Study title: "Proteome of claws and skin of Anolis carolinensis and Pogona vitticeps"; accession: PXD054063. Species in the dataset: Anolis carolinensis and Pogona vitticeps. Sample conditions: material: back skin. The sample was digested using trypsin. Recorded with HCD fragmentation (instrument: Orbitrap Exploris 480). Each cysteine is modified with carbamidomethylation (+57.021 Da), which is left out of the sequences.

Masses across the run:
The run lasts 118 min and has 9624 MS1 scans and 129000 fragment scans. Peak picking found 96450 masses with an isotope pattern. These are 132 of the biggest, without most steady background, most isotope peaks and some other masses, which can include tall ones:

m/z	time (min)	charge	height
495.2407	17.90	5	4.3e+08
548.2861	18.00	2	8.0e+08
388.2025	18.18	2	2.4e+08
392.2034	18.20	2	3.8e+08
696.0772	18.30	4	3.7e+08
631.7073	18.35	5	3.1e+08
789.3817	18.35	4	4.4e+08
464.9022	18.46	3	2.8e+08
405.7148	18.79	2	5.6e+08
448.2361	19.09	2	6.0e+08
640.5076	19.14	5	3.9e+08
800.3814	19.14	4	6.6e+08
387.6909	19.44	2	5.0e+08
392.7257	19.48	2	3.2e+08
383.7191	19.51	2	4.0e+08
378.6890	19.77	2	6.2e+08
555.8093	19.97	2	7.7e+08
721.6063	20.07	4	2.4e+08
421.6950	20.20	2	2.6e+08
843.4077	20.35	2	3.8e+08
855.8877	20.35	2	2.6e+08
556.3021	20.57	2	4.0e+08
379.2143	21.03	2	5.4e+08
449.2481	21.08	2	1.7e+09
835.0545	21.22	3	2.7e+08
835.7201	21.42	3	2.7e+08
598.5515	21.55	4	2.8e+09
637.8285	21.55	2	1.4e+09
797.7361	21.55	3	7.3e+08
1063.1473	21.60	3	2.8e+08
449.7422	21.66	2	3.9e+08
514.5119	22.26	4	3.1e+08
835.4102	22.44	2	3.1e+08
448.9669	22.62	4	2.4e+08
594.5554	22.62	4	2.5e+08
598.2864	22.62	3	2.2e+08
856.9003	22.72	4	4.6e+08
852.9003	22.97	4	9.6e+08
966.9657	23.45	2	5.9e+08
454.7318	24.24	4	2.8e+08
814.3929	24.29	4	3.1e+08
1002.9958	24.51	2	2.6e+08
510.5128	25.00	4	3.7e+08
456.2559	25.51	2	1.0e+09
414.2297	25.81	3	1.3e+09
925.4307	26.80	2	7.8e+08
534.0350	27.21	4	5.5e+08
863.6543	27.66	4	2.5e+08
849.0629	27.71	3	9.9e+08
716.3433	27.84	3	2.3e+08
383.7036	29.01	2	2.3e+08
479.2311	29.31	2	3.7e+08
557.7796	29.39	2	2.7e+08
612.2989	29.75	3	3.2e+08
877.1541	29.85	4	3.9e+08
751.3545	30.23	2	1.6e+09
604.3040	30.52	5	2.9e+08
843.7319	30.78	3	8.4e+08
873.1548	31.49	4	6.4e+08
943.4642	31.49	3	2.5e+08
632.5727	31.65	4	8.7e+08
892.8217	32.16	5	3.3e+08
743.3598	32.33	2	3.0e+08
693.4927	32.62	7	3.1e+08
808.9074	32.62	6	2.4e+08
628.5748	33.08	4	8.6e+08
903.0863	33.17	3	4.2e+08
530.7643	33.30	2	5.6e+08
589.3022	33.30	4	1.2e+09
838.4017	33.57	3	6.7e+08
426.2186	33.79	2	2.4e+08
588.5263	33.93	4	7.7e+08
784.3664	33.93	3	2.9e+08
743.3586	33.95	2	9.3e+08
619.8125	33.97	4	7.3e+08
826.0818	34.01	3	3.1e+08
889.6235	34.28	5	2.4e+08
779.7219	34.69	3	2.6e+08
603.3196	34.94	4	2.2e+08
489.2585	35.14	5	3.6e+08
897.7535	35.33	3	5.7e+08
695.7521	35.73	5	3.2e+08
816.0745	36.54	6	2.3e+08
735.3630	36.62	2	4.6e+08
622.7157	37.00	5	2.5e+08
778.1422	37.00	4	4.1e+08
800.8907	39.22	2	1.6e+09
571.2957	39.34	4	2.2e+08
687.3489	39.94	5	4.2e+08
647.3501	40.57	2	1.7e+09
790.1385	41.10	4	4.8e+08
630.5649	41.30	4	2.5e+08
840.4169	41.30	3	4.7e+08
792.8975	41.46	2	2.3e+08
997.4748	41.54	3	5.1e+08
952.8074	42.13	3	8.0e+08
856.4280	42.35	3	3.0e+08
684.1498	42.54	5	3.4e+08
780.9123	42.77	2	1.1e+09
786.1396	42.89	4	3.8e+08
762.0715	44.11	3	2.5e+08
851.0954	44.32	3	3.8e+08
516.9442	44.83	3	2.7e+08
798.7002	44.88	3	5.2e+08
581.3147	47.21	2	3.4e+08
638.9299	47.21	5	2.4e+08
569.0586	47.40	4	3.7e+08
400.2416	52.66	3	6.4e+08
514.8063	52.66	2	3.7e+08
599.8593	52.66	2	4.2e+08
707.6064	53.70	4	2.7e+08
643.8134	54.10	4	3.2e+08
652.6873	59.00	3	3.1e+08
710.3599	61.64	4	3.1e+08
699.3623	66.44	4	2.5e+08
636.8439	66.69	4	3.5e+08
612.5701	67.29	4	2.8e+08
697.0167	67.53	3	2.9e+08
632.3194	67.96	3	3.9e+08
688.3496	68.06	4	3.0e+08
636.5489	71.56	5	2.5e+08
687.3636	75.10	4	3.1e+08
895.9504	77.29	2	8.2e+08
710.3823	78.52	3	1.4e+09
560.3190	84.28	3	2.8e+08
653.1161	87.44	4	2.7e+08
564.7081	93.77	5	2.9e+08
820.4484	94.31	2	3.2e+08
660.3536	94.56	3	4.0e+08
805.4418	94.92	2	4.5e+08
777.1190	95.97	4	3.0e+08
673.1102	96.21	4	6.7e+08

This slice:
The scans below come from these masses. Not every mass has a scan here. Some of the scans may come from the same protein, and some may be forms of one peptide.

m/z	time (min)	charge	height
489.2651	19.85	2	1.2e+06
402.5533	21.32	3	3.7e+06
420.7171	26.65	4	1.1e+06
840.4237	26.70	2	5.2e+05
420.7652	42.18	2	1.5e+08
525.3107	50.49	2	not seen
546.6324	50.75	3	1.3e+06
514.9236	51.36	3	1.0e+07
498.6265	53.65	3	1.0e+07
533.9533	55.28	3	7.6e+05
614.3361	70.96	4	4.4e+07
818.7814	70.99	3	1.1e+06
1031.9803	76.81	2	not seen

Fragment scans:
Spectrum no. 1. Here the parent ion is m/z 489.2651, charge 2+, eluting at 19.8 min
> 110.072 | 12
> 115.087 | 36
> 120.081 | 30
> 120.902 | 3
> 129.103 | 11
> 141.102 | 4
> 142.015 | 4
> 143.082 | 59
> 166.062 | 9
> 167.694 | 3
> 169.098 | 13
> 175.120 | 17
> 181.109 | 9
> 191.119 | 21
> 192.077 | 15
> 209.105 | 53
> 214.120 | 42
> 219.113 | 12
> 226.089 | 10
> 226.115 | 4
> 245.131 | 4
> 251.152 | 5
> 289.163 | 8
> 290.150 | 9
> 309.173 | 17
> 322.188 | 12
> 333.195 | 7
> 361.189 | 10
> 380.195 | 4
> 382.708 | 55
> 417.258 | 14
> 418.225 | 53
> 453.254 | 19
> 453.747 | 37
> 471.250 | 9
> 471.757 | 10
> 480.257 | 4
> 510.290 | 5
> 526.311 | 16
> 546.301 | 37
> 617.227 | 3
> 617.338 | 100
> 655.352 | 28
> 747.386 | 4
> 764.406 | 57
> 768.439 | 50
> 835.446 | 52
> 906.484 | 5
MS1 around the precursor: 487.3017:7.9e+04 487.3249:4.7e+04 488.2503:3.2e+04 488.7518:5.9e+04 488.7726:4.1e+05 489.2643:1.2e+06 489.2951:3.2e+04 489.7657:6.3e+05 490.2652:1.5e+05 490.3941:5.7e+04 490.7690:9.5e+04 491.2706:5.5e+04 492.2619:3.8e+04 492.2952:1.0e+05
Matches:
1. AAAFAEKNR 0.99
Source protein: Myomesin-2 (MYOM2, A0A6J0SPQ0)
Identified fragments:
617.338 y5
143.082 b2
764.406 y6
382.708 y6 2+
418.225 y7 2+
835.446 y7
214.120 b3
546.301 y4
453.747 y8 2+
115.087 a2
120.081 immonium F
191.119 int AF-CO
309.173 y5 2+
175.120 y1
417.258 y3
219.113 int AF
361.189 b4
290.150 int AAF
289.163 y2
333.195 a4
906.484 y8
480.257 precursor-H2O 2+
747.386 y6-NH3

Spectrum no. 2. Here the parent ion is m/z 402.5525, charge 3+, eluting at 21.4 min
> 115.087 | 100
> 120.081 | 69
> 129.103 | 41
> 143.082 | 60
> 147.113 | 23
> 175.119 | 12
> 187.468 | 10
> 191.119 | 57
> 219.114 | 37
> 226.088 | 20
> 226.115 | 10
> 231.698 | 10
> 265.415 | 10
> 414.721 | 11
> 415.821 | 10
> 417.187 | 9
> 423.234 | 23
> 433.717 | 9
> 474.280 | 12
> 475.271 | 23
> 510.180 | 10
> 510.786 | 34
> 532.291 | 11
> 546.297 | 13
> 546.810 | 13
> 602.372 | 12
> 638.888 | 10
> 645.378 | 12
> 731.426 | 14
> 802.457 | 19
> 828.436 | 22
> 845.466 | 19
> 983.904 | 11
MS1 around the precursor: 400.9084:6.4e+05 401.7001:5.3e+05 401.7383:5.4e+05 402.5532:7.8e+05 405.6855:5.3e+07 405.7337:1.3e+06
Matches:
1. [Carbamyl]-AAAFAEKNRGK 0.40
2. AAAFAEK[Carbamyl]NRGK 0.35
Source protein: Myomesin-2 (MYOM2, A0A6J0SPQ0), if the peptide is right
Identified fragments for the first candidate:
120.081 immonium F
129.103 y1-H2O
510.786 y9 2+
147.113 y1
475.271 y8 2+
802.457 y7
731.426 y6
546.297 y10 2+
602.372 y5
474.280 y4

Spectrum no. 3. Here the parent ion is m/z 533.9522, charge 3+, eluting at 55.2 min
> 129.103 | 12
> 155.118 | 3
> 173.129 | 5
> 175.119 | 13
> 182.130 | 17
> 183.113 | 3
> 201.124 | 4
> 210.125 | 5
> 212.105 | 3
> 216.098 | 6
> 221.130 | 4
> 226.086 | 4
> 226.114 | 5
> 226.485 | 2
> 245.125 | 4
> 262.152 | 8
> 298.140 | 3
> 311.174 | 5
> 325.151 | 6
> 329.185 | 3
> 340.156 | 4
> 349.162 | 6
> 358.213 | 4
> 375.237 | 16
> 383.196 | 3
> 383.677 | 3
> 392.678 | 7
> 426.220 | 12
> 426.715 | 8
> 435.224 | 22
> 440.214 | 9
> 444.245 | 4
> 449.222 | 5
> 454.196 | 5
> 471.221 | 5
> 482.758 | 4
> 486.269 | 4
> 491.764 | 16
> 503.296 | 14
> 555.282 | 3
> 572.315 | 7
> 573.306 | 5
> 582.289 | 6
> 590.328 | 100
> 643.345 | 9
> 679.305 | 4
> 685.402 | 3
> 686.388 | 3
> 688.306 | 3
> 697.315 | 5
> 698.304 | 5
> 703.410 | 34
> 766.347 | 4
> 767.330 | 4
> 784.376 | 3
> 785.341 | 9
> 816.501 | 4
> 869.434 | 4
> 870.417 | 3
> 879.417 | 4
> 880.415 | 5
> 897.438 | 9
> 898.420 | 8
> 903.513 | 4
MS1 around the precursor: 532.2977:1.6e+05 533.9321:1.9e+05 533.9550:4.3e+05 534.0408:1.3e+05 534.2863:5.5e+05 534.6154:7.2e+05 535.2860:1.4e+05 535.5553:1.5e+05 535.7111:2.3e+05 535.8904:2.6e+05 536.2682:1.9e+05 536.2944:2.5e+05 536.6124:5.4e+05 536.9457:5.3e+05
Matches: not identified

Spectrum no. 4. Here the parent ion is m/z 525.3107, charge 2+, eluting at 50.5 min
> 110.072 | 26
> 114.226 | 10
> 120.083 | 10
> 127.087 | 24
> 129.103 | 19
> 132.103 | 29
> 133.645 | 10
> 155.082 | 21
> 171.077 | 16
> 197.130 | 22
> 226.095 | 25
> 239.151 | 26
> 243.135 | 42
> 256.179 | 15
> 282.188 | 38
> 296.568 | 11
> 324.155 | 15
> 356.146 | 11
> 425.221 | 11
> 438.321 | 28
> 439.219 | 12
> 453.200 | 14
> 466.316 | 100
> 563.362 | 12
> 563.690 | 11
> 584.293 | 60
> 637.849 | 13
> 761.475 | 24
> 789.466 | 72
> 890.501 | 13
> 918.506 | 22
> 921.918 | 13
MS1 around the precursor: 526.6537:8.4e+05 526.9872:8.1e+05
Matches:
1. VRPIPPEEL 0.90
Source protein: Myomesin-2 (MYOM2, A0A6J0SPQ0)
Identified fragments:
466.316 b4
789.466 b7
584.293 y5
243.135 y2-H2O
282.188 b5 2+
132.103 y1
438.321 a4
239.151 b2-NH3
761.475 a7
918.506 b8
256.179 b2
324.155 int PPE
453.200 int PPEE
563.362 b5
356.146 int PEE

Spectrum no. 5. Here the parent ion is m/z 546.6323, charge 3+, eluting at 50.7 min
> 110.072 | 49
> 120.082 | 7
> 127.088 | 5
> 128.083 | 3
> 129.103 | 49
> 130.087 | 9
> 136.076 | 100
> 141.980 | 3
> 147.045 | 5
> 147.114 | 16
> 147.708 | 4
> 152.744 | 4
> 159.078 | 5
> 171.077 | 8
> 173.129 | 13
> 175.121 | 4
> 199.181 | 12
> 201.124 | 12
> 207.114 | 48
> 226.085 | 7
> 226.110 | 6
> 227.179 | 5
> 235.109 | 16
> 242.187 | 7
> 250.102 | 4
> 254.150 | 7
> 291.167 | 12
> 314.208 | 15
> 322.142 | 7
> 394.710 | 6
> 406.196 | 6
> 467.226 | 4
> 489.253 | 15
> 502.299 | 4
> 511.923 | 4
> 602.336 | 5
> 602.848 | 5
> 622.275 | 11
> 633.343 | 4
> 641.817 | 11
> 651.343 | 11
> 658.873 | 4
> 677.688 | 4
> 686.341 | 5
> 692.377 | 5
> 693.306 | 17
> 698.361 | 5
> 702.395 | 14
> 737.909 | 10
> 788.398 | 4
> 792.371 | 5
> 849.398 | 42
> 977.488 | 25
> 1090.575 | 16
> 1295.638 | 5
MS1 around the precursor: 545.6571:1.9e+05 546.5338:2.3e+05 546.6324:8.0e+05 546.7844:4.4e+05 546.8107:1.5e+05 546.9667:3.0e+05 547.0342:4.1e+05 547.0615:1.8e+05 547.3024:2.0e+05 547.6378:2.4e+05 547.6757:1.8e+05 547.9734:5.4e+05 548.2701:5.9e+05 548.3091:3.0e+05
Matches:
1. YASLIIKGVASEDSGK 0.99
Source protein: Myomesin-2 (MYOM2, A0A6J0SPQ0)
Identified fragments:
136.076 immonium Y
129.103 y1-H2O
207.114 a2
849.398 y9
977.488 y10
693.306 y7
235.109 b2
1090.575 y11
147.114 y1
489.253 y10 2+
314.208 int SLI
702.395 y14 2+
173.129 int SL-CO
291.167 y3
201.124 int SL
622.275 y6
737.909 y15 2+
130.087 y1-NH3
322.142 b3
242.187 int IK
406.196 y4
792.371 y8
602.336 y12 2+
159.078 int AS
658.873 y13 2+

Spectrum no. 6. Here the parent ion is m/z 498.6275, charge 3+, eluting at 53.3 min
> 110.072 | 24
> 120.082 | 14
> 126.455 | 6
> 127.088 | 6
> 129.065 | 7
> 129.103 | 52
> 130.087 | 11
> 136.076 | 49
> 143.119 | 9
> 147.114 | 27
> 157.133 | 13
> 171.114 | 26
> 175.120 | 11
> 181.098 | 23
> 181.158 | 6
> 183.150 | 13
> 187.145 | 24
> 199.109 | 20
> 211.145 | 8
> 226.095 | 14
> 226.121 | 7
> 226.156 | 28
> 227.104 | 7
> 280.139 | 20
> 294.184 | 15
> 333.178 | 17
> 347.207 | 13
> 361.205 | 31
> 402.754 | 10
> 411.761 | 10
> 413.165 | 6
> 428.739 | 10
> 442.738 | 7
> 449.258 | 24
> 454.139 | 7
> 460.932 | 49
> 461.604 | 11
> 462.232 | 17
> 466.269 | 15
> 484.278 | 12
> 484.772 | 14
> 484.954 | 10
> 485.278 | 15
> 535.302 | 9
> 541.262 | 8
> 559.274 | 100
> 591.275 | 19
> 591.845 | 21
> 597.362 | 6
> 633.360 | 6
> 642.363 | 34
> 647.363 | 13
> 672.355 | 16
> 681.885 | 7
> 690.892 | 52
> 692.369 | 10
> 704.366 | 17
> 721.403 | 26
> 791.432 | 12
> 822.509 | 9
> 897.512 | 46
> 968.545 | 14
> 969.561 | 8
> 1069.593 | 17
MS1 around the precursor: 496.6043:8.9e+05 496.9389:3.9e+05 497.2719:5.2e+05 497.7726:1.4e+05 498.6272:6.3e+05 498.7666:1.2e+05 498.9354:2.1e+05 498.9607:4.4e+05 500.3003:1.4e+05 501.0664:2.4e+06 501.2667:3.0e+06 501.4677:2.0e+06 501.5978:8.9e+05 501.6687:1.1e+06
Matches:
1. IPTLTAPKIPEGEK 0.99
Source protein: Troponin T, fast skeletal muscle (TNNT3, A0ABM5FL80)
Identified fragments:
559.274 y5
690.892 y13 2+
129.103 y1-H2O
460.932 y13 3+
897.512 y8
642.363 y12 2+
226.156 int PK
147.114 y1
171.114 int PT-CO
449.258 y8 2+
181.098 int PT-H2O
591.845 y11 2+
199.109 int PT
280.139 y5 2+
333.178 y3
1069.593 y10
672.355 y6
485.278 y9 2+ 13C
294.184 b3-H2O
484.772 y9 2+
968.545 y9
183.150 a2
484.278 int PTLTA
130.087 y1-NH3
411.761 b8 2+
402.754 b8-H2O 2+
535.302 y10 2+
822.509 b8
211.145 b2
541.262 y5-H2O
227.104 int PE
681.885 y13-H2O 2+
633.360 y12-H2O 2+
597.362 b6

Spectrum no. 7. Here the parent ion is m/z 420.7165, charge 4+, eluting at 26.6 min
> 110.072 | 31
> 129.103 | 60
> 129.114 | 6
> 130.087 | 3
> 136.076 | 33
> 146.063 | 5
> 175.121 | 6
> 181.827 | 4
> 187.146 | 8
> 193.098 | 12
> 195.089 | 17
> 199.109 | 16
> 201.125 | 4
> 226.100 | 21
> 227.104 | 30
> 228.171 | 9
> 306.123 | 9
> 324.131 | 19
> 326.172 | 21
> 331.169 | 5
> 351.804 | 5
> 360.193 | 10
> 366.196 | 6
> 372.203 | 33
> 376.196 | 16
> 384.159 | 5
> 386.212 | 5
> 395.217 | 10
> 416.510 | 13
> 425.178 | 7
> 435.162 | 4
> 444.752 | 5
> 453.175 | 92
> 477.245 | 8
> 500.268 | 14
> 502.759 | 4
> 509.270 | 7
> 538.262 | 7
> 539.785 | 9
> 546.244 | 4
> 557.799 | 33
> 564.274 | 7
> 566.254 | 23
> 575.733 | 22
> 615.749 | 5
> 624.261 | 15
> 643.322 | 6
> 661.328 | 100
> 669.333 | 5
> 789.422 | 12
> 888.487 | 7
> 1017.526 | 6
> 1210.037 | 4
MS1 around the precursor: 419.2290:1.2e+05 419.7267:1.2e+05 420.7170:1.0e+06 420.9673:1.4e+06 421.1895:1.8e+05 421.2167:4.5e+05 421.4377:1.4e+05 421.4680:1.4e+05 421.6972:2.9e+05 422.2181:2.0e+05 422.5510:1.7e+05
Matches:
1. HGEELPEVKPSTGSGR 0.99
Source protein: Myomesin-2 (MYOM2, A0A6J0SPQ0)
Identified fragments:
661.328 y7
453.175 b4
372.203 y11 3+
557.799 y11 2+
110.072 immonium H
227.104 int PE
566.254 b5
326.172 int PEV
324.131 b3
195.089 b2
199.109 int PE-CO
376.196 y4
500.268 y10-H2O 2+
789.422 y8
395.217 y8 2+
306.123 b3-H2O
228.171 int VK
477.245 y5
425.178 a4
509.270 y10 2+
888.487 y9
538.262 a5
564.274 y6
175.121 y1
1017.526 y10
643.322 y7-H2O
129.114 immonium R
444.752 y9 2+
331.169 y7 2+
386.212 y8-H2O 2+
435.162 b4-H2O

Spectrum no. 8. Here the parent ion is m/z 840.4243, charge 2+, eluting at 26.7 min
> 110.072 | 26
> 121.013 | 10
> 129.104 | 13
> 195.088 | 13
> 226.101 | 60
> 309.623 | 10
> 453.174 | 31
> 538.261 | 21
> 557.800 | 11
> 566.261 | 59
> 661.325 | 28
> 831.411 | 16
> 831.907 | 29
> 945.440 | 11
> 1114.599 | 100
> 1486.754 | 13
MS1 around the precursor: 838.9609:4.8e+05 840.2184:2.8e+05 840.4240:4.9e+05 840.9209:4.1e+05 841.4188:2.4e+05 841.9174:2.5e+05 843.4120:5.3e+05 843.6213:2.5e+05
The same neutral mass as scan 7, in a different charge state and at about the same time. The peaks in common include that scan's b2, b4, b5, y7 and y11 2+.
Matches:
1. HGEELPEVKPSTGSGR 0.90
Source protein: Myomesin-2 (MYOM2, A0A6J0SPQ0)
Identified fragments:
1114.599 y11
566.261 b5
453.174 b4
831.907 precursor-NH3 2+
661.325 y7
110.072 immonium H
538.261 a5
831.411 precursor-H2O 2+
195.088 b2
557.800 y11 2+

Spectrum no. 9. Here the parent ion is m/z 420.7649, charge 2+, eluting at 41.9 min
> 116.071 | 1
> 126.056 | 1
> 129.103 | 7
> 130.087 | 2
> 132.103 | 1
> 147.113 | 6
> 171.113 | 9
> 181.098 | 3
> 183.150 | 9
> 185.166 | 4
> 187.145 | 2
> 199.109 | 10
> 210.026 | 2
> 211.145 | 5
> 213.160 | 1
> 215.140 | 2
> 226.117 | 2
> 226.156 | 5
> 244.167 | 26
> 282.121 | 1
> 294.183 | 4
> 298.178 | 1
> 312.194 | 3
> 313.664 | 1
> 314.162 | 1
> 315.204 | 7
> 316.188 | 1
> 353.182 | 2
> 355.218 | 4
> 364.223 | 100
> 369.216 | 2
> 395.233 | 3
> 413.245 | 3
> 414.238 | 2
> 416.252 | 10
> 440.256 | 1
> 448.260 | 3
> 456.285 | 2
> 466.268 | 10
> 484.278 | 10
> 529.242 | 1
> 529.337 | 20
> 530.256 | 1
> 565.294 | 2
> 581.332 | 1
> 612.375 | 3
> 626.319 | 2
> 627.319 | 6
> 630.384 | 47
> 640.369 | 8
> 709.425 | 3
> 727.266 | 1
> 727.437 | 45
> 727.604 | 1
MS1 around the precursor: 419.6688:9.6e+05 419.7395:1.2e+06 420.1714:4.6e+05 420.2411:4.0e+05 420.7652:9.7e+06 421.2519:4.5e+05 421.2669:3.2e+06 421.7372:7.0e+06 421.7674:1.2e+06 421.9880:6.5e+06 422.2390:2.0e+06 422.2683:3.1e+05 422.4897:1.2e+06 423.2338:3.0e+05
Relative to scan 6, the neutral mass is about 653.35 Da lighter. Shared peaks include that scan's b2 and y1. Shifted by that mass, divided by the ion's charge: scan 6's y8 to 244.167 (y2 here), y9 to 315.204 (y3 here), y10 to 416.252 (y4 here), y13 2+ to 364.223 (y7 2+ here).
Matches:
1. IPTLTAPK 0.99
Source protein: Troponin T, fast skeletal muscle (TNNT3, A0ABM5FL80)
Identified fragments:
364.223 y7 2+
630.384 y6
727.437 y7
244.167 y2
529.337 y5
416.252 y4
199.109 int PT
484.278 int PTLTA
183.150 a2
171.113 int PT-CO
315.204 y3
129.103 y1-H2O
147.113 y1
211.145 b2
226.156 y2-H2O
355.218 y7-H2O 2+
294.183 b3-H2O
312.194 b3
181.098 int PT-H2O
709.425 y7-H2O
612.375 y6-H2O
215.140 int TL
130.087 y1-NH3
187.145 int TL-CO
581.332 int PTLTAP
298.178 y3-NH3
316.188 int TLT

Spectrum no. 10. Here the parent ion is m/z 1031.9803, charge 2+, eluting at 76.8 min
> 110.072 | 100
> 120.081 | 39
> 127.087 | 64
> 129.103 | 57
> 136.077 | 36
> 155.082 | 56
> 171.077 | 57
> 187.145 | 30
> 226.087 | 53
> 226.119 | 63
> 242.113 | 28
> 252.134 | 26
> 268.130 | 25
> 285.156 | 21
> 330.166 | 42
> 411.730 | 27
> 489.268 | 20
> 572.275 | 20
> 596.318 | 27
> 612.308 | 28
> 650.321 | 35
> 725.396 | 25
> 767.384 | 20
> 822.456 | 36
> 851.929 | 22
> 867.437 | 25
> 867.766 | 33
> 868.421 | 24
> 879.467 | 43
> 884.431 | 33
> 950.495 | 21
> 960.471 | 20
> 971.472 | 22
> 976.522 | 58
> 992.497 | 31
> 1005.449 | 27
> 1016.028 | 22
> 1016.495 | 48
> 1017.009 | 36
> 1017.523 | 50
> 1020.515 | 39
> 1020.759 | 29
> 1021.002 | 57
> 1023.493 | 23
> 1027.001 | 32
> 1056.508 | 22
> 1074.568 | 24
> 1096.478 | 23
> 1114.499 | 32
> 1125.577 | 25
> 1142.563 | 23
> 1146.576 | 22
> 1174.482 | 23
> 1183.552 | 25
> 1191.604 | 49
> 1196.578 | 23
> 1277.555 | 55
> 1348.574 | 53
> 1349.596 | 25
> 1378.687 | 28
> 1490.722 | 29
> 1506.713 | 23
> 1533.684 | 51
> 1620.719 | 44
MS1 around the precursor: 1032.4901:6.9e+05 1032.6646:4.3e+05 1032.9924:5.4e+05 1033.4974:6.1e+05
Matches:
1. TIDLSGQAYDDAYAEFQR 0.90
Source protein: Myomesin-2 (MYOM2, A0A6J0SPQ0)
Identified fragments:
1277.555 y10
1348.574 y11
1533.684 y13
1620.719 y14
330.166 b3
120.081 immonium F
136.077 immonium Y
650.321 y5
884.431 y7
1114.499 y9
187.145 a2
1096.478 y9-H2O

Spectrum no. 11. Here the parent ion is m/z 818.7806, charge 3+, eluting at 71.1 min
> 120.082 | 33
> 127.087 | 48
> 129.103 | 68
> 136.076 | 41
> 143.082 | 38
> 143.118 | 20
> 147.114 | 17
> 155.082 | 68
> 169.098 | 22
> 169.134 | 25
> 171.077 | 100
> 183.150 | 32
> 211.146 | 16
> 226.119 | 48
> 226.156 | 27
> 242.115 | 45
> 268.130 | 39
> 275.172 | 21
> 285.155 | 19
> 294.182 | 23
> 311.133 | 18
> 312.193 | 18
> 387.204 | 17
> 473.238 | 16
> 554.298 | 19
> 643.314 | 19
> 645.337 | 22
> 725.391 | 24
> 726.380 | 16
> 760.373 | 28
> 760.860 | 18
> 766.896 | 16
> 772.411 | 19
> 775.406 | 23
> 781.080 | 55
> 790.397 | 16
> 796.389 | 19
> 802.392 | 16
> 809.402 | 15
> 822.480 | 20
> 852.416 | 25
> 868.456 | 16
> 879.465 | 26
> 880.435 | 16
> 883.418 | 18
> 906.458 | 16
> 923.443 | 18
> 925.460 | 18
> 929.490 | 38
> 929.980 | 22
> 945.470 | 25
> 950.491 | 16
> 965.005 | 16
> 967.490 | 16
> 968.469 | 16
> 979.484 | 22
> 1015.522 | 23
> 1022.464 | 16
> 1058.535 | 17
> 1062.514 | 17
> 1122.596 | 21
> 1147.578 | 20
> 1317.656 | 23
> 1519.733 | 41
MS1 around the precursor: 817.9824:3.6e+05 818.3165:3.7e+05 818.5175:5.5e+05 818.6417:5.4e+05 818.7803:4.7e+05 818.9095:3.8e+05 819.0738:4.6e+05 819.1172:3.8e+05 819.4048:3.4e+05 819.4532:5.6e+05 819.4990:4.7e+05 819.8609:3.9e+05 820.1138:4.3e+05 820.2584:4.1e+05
Against scan 6, this peptide measures about 960.46 Da heavier. The peaks in common include scan 6's b2 and y1. Moved by the same mass, divided by the ion's charge: that scan's y5 to 1519.733 (y13 here), y5 2+ to 760.373 (y13 2+ here), y8 2+ to 929.490 (y16 2+ here), y9 2+ to 965.005 (y17 2+ here), y10 2+ to 1015.522 (y18 2+ here).
Matches:
1. IPTLTAPKIPEGEKVDFDDIQK 0.90
Source protein: Troponin T, fast skeletal muscle (TNNT3, A0ABM5FL80)
Identified fragments:
129.103 y1-H2O
781.080 y21 3+
1519.733 y13
929.490 y16 2+
120.082 immonium F
183.150 a2
760.373 y13 2+
294.182 b3-H2O
1015.522 y18 2+
979.484 y8
1122.596 y20 2+
275.172 y2
312.193 b3
147.114 y1
211.146 b2
965.005 y17 2+

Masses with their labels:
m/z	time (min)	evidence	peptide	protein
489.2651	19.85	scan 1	AAAFAEKNR	MYOM2
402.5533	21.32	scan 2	[Carbamyl]-AAAFAEKNRGK (only a guess)	MYOM2, if the peptide is right
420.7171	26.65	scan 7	HGEELPEVKPSTGSGR	MYOM2
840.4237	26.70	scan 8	HGEELPEVKPSTGSGR	MYOM2
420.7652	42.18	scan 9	IPTLTAPK	TNNT3
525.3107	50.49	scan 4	VRPIPPEEL	MYOM2
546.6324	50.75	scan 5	YASLIIKGVASEDSGK	MYOM2
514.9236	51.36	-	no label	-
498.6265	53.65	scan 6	IPTLTAPKIPEGEK	TNNT3
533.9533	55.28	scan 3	no label	-
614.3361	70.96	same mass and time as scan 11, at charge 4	IPTLTAPKIPEGEKVDFDDIQK	TNNT3
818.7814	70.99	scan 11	IPTLTAPKIPEGEKVDFDDIQK	TNNT3
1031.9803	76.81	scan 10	TIDLSGQAYDDAYAEFQR	MYOM2

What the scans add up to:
- Scans 1, 4, 5, 7, 8 and 10: 5 peptides of Myomesin-2 (MYOM2, A0A6J0SPQ0). These scans cover residues 1307-1324, 1327-1335, 1392-1407 and 1430-1454 of its 1454 residues. Scan 2 may belong here too.
- Scans 6, 9 and 11: 3 peptides of Troponin T, fast skeletal muscle (TNNT3, A0ABM5FL80). These scans cover residues 23-44 of its 239 residues.